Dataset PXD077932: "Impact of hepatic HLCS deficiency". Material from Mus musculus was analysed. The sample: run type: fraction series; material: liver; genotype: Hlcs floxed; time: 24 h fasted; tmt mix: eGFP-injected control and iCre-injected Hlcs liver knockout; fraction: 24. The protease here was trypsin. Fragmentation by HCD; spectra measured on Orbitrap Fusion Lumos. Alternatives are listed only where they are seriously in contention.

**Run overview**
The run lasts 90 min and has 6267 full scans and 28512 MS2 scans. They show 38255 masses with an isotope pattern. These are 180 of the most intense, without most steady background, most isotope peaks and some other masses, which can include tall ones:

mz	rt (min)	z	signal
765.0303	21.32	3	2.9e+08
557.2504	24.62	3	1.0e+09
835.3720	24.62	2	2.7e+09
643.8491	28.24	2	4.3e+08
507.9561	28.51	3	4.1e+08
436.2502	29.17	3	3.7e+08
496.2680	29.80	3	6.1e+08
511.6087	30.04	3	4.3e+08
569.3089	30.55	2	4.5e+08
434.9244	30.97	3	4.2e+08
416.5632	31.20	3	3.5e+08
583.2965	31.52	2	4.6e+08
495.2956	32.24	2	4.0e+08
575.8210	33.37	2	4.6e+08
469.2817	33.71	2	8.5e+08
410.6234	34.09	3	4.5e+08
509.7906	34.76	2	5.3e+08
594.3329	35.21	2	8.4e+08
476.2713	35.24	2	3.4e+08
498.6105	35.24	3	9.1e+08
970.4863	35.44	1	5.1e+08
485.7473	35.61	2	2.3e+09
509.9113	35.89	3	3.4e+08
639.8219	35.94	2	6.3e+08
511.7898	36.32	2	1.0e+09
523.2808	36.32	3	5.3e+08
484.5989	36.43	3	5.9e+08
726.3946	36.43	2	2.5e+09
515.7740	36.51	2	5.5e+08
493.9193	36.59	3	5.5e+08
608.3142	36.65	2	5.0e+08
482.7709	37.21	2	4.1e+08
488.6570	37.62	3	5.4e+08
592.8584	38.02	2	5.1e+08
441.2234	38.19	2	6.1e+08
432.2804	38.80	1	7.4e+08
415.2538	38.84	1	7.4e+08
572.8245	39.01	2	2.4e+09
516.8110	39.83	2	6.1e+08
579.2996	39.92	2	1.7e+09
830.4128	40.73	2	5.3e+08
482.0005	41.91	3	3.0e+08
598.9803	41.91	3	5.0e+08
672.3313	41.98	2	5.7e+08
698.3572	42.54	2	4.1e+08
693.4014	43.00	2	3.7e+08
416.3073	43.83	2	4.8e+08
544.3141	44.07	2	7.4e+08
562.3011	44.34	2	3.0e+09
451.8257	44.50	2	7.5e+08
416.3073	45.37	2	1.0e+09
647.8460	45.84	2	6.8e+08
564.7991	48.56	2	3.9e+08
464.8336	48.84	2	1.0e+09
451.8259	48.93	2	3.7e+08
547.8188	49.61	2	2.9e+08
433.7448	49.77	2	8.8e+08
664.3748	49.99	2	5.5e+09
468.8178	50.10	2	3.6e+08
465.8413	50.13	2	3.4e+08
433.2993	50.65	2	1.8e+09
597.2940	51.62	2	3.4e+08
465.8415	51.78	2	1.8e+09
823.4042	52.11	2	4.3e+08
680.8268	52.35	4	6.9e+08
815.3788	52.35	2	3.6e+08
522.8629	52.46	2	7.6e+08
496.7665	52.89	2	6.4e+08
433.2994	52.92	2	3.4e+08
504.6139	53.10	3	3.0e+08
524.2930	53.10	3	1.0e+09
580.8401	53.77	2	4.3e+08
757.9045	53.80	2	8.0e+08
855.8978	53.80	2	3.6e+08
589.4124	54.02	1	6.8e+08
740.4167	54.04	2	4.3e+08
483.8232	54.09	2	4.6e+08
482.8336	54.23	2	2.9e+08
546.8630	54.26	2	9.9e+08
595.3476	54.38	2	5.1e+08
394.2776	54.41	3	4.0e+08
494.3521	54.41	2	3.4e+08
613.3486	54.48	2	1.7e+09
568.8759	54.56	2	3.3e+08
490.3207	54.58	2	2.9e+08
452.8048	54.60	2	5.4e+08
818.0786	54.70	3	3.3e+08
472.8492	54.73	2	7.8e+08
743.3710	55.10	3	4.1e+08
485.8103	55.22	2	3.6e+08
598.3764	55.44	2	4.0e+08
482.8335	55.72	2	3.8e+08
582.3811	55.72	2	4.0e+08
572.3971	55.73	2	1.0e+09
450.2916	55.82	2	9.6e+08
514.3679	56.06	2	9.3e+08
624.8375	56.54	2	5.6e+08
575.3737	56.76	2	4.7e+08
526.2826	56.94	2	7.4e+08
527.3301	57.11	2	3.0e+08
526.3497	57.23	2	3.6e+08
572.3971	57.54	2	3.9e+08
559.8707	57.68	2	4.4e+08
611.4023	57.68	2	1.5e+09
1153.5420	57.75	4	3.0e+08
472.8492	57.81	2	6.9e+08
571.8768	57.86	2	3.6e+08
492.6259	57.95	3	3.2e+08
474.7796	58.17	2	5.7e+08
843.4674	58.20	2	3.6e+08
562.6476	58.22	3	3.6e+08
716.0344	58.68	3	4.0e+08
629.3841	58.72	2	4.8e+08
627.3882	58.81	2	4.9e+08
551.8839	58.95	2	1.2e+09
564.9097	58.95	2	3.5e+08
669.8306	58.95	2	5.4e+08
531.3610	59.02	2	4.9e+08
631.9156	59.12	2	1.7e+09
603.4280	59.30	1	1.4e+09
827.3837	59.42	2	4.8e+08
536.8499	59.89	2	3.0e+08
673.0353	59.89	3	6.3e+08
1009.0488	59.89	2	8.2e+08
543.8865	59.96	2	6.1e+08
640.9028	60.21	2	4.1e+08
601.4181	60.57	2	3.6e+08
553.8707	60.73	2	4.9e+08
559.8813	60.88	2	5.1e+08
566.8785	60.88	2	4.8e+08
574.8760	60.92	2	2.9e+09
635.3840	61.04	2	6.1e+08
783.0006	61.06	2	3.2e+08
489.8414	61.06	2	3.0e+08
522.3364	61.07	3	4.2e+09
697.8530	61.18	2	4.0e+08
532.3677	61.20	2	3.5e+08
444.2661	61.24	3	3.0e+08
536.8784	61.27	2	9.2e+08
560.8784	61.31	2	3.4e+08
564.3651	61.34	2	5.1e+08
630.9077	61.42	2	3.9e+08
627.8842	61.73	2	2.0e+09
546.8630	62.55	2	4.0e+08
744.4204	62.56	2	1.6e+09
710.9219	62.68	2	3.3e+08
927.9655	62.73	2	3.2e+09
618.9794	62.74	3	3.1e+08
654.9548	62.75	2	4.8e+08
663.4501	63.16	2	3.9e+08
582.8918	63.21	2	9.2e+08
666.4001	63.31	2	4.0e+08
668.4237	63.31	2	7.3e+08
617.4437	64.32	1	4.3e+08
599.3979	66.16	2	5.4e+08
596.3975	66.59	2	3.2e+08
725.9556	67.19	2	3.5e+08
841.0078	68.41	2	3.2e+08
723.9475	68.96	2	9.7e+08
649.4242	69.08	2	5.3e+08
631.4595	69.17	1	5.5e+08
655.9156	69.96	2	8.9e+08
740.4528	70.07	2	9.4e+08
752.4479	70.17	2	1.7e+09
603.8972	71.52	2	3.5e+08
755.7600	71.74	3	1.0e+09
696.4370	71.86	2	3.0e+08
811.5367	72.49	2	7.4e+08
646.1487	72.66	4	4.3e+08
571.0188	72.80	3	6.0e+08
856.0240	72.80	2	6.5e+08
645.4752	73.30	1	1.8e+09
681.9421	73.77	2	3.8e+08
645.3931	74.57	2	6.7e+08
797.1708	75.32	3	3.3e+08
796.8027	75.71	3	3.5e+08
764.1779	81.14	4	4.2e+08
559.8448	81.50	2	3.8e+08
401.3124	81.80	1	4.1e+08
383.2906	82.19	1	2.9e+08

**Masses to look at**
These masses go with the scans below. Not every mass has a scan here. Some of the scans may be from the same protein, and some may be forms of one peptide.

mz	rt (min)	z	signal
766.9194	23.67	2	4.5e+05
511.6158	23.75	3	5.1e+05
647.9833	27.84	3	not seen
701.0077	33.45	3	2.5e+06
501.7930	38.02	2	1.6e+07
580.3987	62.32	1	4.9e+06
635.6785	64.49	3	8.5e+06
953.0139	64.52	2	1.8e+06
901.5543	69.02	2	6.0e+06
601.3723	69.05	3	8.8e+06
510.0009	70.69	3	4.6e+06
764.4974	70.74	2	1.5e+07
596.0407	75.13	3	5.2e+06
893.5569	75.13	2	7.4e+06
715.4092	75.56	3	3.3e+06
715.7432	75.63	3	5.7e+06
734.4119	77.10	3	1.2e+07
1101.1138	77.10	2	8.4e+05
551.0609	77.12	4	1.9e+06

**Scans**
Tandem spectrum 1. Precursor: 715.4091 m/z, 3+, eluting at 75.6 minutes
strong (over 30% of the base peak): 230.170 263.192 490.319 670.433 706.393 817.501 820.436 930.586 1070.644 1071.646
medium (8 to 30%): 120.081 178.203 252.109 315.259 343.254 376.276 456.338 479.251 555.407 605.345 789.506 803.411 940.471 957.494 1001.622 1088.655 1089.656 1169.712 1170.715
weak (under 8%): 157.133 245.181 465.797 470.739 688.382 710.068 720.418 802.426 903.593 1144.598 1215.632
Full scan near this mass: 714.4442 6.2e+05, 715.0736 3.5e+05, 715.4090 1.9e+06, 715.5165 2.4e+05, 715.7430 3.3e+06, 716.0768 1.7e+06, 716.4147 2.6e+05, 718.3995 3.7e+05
Putative IDs: {"[TMT6plex]-LIVDFLASVHNTDNK[TMT6plex]": "99%"}
Protein: Monoacylglycerol lipase ABHD6 (Abhd6, Q8R2Y0)
Labelled peaks: {"120.081": "imm F", "230.170": "whole tag", "252.109": "internal HN", "315.259": "a1", "343.254": "b1", "376.276": "y1", "456.338": "b2", "470.739": "y6-NH3^2", "479.251": "y6^2", "490.319": "y2", "555.407": "b3", "605.345": "y3", "670.433": "b4", "688.382": "y4-H2O", "706.393": "y4", "789.506": "a5", "802.426": "y5-H2O", "803.411": "y5-NH3", "817.501": "b5", "820.436": "y5", "930.586": "b6", "940.471": "y6-NH3", "957.494": "y6", "1001.622": "b7", "1070.644": "b8-H2O", "1071.646": "b8-H2O 13C", "1088.655": "b8", "1089.656": "b8 13C", "1169.712": "b9-H2O", "1170.715": "b9-H2O 13C"}

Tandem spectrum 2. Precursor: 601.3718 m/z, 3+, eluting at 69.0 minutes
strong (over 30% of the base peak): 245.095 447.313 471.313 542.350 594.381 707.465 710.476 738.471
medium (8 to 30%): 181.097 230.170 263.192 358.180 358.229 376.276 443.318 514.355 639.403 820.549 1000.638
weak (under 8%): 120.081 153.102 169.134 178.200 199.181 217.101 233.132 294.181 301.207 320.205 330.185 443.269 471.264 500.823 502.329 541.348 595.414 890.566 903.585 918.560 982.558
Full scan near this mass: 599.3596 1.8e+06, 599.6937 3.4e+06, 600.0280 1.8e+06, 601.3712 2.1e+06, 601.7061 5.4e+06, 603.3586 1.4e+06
Putative IDs: {"[TMT6plex]-AGLAPVPM[Oxidation]IIFAK[TMT6plex]": "99%"}
Protein: Uroporphyrinogen decarboxylase (Urod, P70697)
Labelled peaks: {"120.081": "imm F", "217.101": "internal PM[Oxidation]-CO", "230.170": "whole tag", "245.095": "internal PM[Oxidation]", "294.181": "internal PVP", "301.207": "b1", "358.180": "internal PM[Oxidation]I", "358.229": "b2", "376.276": "y1", "443.318": "a3", "447.313": "y2", "471.264": "internal PM[Oxidation]II", "471.313": "b3", "514.355": "a4", "542.350": "b4", "594.381": "y3", "639.403": "b5", "707.465": "y4", "710.476": "a6", "738.471": "b6", "820.549": "y5", "903.585": "y6-CH4SO", "918.560": "b8-CH4SO", "982.558": "b8", "1000.638": "y7-CH4SO"}

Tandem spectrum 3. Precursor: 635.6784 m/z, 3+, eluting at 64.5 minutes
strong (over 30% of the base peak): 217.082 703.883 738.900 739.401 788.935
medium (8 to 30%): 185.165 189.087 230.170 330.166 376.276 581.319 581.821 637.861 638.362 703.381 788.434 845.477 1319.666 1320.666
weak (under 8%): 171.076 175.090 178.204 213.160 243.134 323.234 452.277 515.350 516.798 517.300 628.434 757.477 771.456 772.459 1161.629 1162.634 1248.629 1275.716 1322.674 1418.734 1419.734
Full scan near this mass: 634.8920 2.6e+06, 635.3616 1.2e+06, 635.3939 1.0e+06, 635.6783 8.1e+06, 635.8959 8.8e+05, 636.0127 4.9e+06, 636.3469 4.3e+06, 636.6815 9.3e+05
Putative IDs: {"SELVAMLEEEELRK[TMT6plex]": "99%"}
Protein: ADP-ribosylation factor-like protein 1 (Arl1, P61211)
Labelled peaks: {"189.087": "a2", "217.082": "b2", "230.170": "whole tag", "323.234": "y3^2", "330.166": "b3", "376.276": "y1", "452.277": "y5^2", "515.350": "y2-NH3", "516.798": "y6^2", "517.300": "y6^2 13C", "581.319": "y7^2", "581.821": "y7^2 13C", "628.434": "y3-NH3", "637.861": "y8^2", "703.381": "y9^2", "738.900": "y10^2", "757.477": "y4-NH3", "788.434": "y11^2", "1161.629": "y7", "1162.634": "y7 13C"}

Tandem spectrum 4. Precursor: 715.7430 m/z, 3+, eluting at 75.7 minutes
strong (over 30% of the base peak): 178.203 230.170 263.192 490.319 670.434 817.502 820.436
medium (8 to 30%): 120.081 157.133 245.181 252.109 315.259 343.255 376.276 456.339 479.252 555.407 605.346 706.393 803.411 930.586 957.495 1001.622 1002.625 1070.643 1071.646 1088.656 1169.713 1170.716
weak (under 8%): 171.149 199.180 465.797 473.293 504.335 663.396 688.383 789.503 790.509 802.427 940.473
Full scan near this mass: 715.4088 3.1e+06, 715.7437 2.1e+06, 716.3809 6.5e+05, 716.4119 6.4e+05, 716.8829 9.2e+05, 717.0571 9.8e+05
Putative IDs: {"[TMT6plex]-LIVDFLASVHNTDNK[TMT6plex] as its M+1 isotope": "99%"}
Protein: Monoacylglycerol lipase ABHD6 (Abhd6, Q8R2Y0)
Labelled peaks: {"120.081": "imm F", "230.170": "whole tag", "252.109": "internal HN", "315.259": "a1", "343.255": "b1", "376.276": "y1", "456.339": "b2", "473.293": "y2-NH3", "479.252": "y6^2", "490.319": "y2", "555.407": "b3", "605.346": "y3", "670.434": "b4", "688.383": "y4-H2O", "706.393": "y4", "789.503": "a5", "790.509": "a5 13C", "802.427": "y5-H2O", "803.411": "y5-NH3", "817.502": "b5", "820.436": "y5", "930.586": "b6", "940.473": "y6-NH3", "957.495": "y6", "1001.622": "b7", "1002.625": "b7 13C", "1070.643": "b8-H2O", "1071.646": "b8-H2O 13C", "1088.656": "b8", "1169.713": "b9-H2O", "1170.716": "b9-H2O 13C"}

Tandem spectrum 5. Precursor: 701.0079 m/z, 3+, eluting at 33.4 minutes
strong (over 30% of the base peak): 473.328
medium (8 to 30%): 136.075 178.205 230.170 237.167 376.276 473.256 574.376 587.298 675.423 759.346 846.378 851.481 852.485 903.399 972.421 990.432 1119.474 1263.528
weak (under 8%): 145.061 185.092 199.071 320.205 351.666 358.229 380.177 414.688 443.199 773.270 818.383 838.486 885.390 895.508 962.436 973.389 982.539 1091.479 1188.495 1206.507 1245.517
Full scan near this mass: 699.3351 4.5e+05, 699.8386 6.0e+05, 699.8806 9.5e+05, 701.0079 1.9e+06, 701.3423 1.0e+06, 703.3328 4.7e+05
Putative IDs: {"[TMT6plex]-GADNDGSGSESGYTTPK[TMT6plex]": "99%"}
Protein: FMR1-interacting protein NUFIP2 (Nufip2, Q5F2E7)
Labelled peaks: {"136.075": "imm Y", "145.061": "internal GS", "230.170": "whole tag", "237.167": "y2^2", "358.229": "b2", "376.276": "y1", "473.256": "b3", "473.328": "y2", "574.376": "y3", "587.298": "b4", "675.423": "y4", "759.346": "b6", "818.383": "a7", "838.486": "y5", "846.378": "b7", "885.390": "b8-H2O", "895.508": "y6", "903.399": "b8", "962.436": "a9", "972.421": "b9-H2O", "982.539": "y7", "990.432": "b9", "1091.479": "a10", "1119.474": "b10", "1188.495": "b11-H2O", "1206.507": "b11", "1245.517": "b12-H2O", "1263.528": "b12"}

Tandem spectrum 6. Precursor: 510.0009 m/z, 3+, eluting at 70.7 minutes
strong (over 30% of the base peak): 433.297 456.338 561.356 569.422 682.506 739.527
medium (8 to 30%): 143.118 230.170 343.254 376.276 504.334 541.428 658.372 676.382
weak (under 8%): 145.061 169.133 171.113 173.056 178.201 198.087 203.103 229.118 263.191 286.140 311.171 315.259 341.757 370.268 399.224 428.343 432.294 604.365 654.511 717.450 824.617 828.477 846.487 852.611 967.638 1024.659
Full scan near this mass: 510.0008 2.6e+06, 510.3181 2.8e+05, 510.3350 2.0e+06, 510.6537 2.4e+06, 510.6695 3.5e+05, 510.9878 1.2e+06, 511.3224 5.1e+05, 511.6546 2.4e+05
Putative IDs: {"[TMT6plex]-ILILGLDGAGK[TMT6plex]": "99%"}
Protein: ADP-ribosylation factor-like protein 1 (Arl1, P61211)
Labelled peaks: {"143.118": "internal LG-CO", "145.061": "internal DG-CO", "171.113": "internal LG", "173.056": "internal DG", "229.118": "internal LD", "230.170": "whole tag", "286.140": "internal GLD", "315.259": "a1", "343.254": "b1", "376.276": "y1", "399.224": "internal LGLD", "428.343": "a2", "433.297": "y2", "456.338": "b2", "504.334": "y3", "541.428": "a3", "561.356": "y4", "569.422": "b3", "654.511": "a4", "658.372": "y5-H2O", "676.382": "y5", "682.506": "b4", "739.527": "b5", "824.617": "a6", "828.477": "y7-H2O", "846.487": "y7", "852.611": "b6", "967.638": "b7", "1024.659": "b8"}

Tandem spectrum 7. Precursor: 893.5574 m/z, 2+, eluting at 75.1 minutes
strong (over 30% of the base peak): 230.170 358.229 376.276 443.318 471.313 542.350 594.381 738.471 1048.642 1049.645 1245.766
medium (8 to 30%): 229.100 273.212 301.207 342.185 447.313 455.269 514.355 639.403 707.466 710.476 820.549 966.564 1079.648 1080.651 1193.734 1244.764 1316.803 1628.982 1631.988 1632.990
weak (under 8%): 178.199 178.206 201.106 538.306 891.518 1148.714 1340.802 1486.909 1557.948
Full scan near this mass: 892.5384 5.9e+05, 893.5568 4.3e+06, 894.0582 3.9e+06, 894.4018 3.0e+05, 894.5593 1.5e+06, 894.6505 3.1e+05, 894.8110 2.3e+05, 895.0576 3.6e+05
Compared with scan 2, this peptide measures about 15.99 Da lighter. Shared peaks include that scan's b4, b5, b6, y1, y2, y3, y4 and y5. Moved by the same mass: that scan's b8 to 966.564.
Putative IDs: {"[TMT6plex]-AGLAPVPMIIFAK[TMT6plex]": "99%"}
Protein: Uroporphyrinogen decarboxylase (Urod, P70697)
Labelled peaks: {"201.106": "internal PM-CO", "229.100": "internal PM", "230.170": "whole tag", "273.212": "a1", "301.207": "b1", "342.185": "internal PMI", "358.229": "b2", "376.276": "y1", "443.318": "a3", "447.313": "y2", "455.269": "internal PMII", "471.313": "b3", "514.355": "a4", "538.306": "internal PVPMI", "542.350": "b4", "594.381": "y3", "639.403": "b5", "707.466": "y4", "710.476": "a6", "738.471": "b6", "820.549": "y5", "966.564": "b8", "1048.642": "y7", "1079.648": "b9", "1080.651": "b9 13C", "1244.764": "y9"}

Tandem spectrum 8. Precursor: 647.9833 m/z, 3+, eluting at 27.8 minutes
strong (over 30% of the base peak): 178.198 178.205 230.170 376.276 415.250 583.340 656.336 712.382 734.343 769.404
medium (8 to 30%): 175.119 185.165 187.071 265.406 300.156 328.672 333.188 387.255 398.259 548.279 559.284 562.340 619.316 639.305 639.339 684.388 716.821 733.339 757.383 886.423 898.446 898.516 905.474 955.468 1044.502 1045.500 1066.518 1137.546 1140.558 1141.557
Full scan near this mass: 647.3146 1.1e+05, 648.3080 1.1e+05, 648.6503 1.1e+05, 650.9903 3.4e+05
Putative IDs: {"[TMT6plex]-GGAPAEGEGTETPPEASR": "99%"}
Protein: DNA (cytosine-5)-methyltransferase 3A (Dnmt3a, O88508)
Labelled peaks: {"175.119": "y1", "187.071": "internal EG", "230.170": "whole tag", "328.672": "y6^2", "333.188": "y3", "387.255": "a3", "415.250": "b3", "559.284": "y5", "583.340": "b5", "639.305": "y6-NH3", "656.336": "y6", "684.388": "a6", "712.382": "b6", "757.383": "y7", "769.404": "b7", "886.423": "y8", "898.446": "b8", "955.468": "b9", "1044.502": "y10", "1045.500": "y10 13C"}

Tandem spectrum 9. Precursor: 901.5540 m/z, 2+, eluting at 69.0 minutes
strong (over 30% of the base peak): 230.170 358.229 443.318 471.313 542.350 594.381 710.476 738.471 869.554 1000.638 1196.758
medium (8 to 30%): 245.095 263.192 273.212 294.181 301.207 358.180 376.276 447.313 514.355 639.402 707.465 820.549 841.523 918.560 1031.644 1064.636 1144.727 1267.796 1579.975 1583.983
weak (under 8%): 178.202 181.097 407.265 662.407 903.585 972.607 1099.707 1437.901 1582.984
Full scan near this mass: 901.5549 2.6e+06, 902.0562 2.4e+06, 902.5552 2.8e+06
The same neutral mass as scan 2, in a different charge state and at about the same time. Recurring here: that scan's b4, b5, b6, y1, y2, y3, y4 and y5.
Putative IDs: {"[TMT6plex]-AGLAPVPM[Oxidation]IIFAK[TMT6plex]": "99%"}
Protein: Uroporphyrinogen decarboxylase (Urod, P70697)
Labelled peaks: {"230.170": "whole tag", "245.095": "internal PM[Oxidation]", "273.212": "a1", "294.181": "internal PVP", "301.207": "b1", "358.180": "internal PM[Oxidation]I", "358.229": "b2", "376.276": "y1", "443.318": "a3", "447.313": "y2", "471.313": "b3", "514.355": "a4", "542.350": "b4", "594.381": "y3", "639.402": "b5", "707.465": "y4", "710.476": "a6", "738.471": "b6", "820.549": "y5", "869.554": "precursor-CH4SO^2", "903.585": "y6-CH4SO", "918.560": "b8-CH4SO", "1000.638": "y7-CH4SO", "1031.644": "b9-CH4SO", "1064.636": "y7", "1099.707": "y8-CH4SO", "1144.727": "b10-CH4SO", "1196.758": "y9-CH4SO", "1267.796": "y10-CH4SO", "1437.901": "y12-CH4SO"}

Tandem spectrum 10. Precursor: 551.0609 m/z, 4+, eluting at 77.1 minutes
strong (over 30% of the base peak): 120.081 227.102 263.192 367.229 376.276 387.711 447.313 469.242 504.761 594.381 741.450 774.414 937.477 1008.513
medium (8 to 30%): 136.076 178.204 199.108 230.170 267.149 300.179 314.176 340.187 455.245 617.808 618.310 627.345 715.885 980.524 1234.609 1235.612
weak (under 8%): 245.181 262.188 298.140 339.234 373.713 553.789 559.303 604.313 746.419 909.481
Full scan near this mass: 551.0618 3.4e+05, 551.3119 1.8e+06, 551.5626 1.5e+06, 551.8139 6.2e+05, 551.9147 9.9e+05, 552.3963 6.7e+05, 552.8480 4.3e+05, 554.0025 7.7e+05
Putative IDs: {"[TMT6plex]-HPYFYAPELLFFAK[TMT6plex]": "99%"}
Protein: Albumin (ALB, P02768, Homo sapiens), a common contaminant
Labelled peaks: {"120.081": "imm F", "136.076": "imm Y", "199.108": "internal PE-CO", "227.102": "internal PE", "230.170": "whole tag", "298.140": "internal APE", "314.176": "b3^2", "339.234": "a1", "340.187": "internal PEL", "367.229": "b1", "376.276": "y1", "387.711": "b4^2", "447.313": "y2", "469.242": "b5^2", "504.761": "b6^2", "594.381": "y3", "617.808": "b8^2", "618.310": "b8^2 13C", "627.345": "b3", "741.450": "y4", "746.419": "a4", "774.414": "b4", "909.481": "y13-NH3^2", "937.477": "b5", "980.524": "a6", "1008.513": "b6", "1234.609": "b8", "1235.612": "b8 13C"}

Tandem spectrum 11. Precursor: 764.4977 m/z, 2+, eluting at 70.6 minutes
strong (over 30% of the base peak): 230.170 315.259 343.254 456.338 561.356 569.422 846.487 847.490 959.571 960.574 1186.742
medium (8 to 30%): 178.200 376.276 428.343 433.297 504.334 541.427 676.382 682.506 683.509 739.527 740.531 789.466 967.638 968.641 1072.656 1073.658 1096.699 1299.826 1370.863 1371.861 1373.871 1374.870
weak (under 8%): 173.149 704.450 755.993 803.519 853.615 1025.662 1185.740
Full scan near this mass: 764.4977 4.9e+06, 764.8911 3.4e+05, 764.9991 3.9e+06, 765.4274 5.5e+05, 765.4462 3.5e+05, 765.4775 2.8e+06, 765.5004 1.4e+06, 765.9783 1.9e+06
Same neutral mass as scan 6, in a different charge state and at about the same time. Shared peaks include that scan's b5, b7, y1, y2, y3, y4, y5 and y7.
Putative IDs: {"[TMT6plex]-ILILGLDGAGK[TMT6plex]": "99%"}
Protein: ADP-ribosylation factor-like protein 1 (Arl1, P61211)
Labelled peaks: {"230.170": "whole tag", "315.259": "a1", "343.254": "b1", "376.276": "y1", "428.343": "a2", "433.297": "y2", "456.338": "b2", "504.334": "y3", "541.427": "a3", "561.356": "y4", "569.422": "b3", "676.382": "y5", "682.506": "b4", "739.527": "b5", "789.466": "y6", "846.487": "y7", "959.571": "y8", "967.638": "b7", "1072.656": "y9", "1185.740": "y10"}

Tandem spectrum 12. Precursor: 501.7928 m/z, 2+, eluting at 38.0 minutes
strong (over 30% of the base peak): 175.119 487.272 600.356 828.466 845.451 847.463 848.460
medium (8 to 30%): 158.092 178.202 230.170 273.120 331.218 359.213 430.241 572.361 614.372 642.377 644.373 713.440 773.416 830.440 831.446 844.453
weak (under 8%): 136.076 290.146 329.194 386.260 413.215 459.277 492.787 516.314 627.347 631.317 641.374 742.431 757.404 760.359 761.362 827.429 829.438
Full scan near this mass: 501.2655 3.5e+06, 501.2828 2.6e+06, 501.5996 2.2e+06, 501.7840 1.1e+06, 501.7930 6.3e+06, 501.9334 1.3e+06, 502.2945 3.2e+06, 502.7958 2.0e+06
Putative IDs: no confident match
Several fragments fit a peptide of similar m/z: [TMT6plex]-GVDLQESNPASR, charge 3, m/z 501.27; its peaks: y1 175.119, b2 386.260, y4 430.241, b4 614.372, y6 631.317, b5 742.431, y7 760.359

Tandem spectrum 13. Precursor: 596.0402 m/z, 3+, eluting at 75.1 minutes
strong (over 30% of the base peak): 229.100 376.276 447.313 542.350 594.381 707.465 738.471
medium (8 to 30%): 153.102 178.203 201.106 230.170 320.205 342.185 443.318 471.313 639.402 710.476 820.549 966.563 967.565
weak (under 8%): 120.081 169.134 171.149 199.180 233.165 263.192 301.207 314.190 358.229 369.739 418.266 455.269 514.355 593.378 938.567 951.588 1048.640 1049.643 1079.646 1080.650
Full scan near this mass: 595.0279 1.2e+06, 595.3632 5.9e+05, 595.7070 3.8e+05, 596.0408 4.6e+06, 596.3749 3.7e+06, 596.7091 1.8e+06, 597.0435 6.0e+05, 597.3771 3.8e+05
Same neutral mass as scan 7, at another charge and at about the same time. Recurring here: that scan's b8, b9, y1, y2, y3, y4, y5 and y7.
Putative IDs: {"[TMT6plex]-AGLAPVPMIIFAK[TMT6plex]": "99%"}
Protein: Uroporphyrinogen decarboxylase (Urod, P70697)
Labelled peaks: {"120.081": "imm F", "201.106": "internal PM-CO", "229.100": "internal PM", "230.170": "whole tag", "301.207": "b1", "342.185": "internal PMI", "358.229": "b2", "376.276": "y1", "443.318": "a3", "447.313": "y2", "455.269": "internal PMII", "471.313": "b3", "514.355": "a4", "542.350": "b4", "594.381": "y3", "639.402": "b5", "707.465": "y4", "710.476": "a6", "738.471": "b6", "820.549": "y5", "938.567": "a8", "951.588": "y6", "966.563": "b8", "967.565": "b8 13C", "1048.640": "y7", "1079.646": "b9"}

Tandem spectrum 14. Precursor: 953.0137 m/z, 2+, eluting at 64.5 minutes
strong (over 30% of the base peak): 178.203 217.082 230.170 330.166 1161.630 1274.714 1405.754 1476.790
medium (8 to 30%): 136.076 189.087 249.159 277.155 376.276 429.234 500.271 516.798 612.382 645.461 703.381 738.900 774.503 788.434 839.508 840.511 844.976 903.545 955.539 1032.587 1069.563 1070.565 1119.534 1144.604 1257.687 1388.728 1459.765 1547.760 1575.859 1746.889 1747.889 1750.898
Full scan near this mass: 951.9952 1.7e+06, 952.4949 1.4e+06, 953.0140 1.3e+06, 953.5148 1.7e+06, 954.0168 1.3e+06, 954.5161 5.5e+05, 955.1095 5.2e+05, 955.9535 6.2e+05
The same neutral mass as scan 3, at another charge and at about the same time. Shared peaks include that scan's b2, b3, y1, y7, y9^2, y10^2 and y11^2.
Putative IDs: {"SELVAMLEEEELRK[TMT6plex]": "99%"}
Protein: ADP-ribosylation factor-like protein 1 (Arl1, P61211)
Labelled peaks: {"189.087": "a2", "217.082": "b2", "230.170": "whole tag", "330.166": "b3", "376.276": "y1", "429.234": "b4", "500.271": "b5", "645.461": "y3", "703.381": "y9^2", "738.900": "y10^2", "774.503": "y4", "788.434": "y11^2", "844.976": "y12^2", "903.545": "y5", "1032.587": "y6", "1144.604": "y7-NH3", "1161.630": "y7", "1257.687": "y8-NH3", "1274.714": "y8", "1388.728": "y9-NH3", "1405.754": "y9", "1459.765": "y10-NH3", "1476.790": "y10", "1575.859": "y11"}

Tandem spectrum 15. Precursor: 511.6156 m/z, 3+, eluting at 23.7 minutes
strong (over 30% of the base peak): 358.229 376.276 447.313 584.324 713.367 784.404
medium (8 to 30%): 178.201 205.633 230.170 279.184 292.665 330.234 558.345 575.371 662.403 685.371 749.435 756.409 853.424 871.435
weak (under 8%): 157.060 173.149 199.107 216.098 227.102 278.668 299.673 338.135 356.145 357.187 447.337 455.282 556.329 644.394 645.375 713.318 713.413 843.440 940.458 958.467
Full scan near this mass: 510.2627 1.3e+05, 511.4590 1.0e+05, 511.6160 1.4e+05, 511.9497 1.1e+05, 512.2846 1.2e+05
Putative IDs: {"[TMT6plex]-QPEEASSQAK[TMT6plex]": "99%"}
Protein: Histone-lysine N-methyltransferase NSD3 (Nsd3, Q6P2L6)
Labelled peaks: {"199.107": "internal PE-CO", "216.098": "internal SQ", "227.102": "internal PE", "230.170": "whole tag", "330.234": "a1", "338.135": "internal PEE-H2O", "356.145": "internal PEE", "358.229": "b1", "376.276": "y1", "447.313": "y2", "455.282": "b2", "556.329": "a3", "558.345": "y3-NH3", "575.371": "y3", "584.324": "b3", "644.394": "y4-H2O", "645.375": "y4-NH3", "662.403": "y4", "685.371": "a4", "713.367": "b4", "749.435": "y5", "756.409": "a5", "784.404": "b5", "843.440": "a6", "853.424": "b6-H2O", "871.435": "b6", "940.458": "b7-H2O", "958.467": "b7"}

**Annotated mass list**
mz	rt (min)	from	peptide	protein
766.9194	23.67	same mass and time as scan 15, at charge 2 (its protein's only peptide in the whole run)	[TMT6plex]-QPEEASSQAK[TMT6plex]	Nsd3 (rests on one peptide)
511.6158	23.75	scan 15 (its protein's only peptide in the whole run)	[TMT6plex]-QPEEASSQAK[TMT6plex]	Nsd3 (rests on one peptide)
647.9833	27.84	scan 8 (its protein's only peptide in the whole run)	[TMT6plex]-GGAPAEGEGTETPPEASR	Dnmt3a (rests on one peptide)
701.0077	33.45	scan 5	[TMT6plex]-GADNDGSGSESGYTTPK[TMT6plex]	Nufip2
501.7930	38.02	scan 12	unknown	-
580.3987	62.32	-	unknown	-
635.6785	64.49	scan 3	SELVAMLEEEELRK[TMT6plex]	Arl1
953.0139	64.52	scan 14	SELVAMLEEEELRK[TMT6plex]	Arl1
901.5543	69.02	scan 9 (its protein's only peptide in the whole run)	[TMT6plex]-AGLAPVPM[Oxidation]IIFAK[TMT6plex]	Urod (rests on one peptide)
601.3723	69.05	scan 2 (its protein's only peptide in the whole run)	[TMT6plex]-AGLAPVPM[Oxidation]IIFAK[TMT6plex]	Urod (rests on one peptide)
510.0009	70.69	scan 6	[TMT6plex]-ILILGLDGAGK[TMT6plex]	Arl1
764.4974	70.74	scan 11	[TMT6plex]-ILILGLDGAGK[TMT6plex]	Arl1
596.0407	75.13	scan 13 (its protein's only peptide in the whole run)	[TMT6plex]-AGLAPVPMIIFAK[TMT6plex]	Urod (rests on one peptide)
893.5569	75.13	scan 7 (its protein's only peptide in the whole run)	[TMT6plex]-AGLAPVPMIIFAK[TMT6plex]	Urod (rests on one peptide)
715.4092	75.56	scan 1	[TMT6plex]-LIVDFLASVHNTDNK[TMT6plex]	Abhd6
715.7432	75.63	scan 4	[TMT6plex]-LIVDFLASVHNTDNK[TMT6plex] as its M+1 isotope	Abhd6
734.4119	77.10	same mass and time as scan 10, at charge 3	[TMT6plex]-HPYFYAPELLFFAK[TMT6plex]	ALB of Homo sapiens, a contaminant
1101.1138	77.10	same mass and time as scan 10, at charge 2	[TMT6plex]-HPYFYAPELLFFAK[TMT6plex]	ALB of Homo sapiens, a contaminant
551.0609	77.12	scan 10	[TMT6plex]-HPYFYAPELLFFAK[TMT6plex]	ALB of Homo sapiens, a contaminant

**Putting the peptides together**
- Scans 3, 6, 11 and 14: 2 peptides of ADP-ribosylation factor-like protein 1 (Arl1, P61211). These scans cover residues 20-30 and 105-118 of its 181 residues.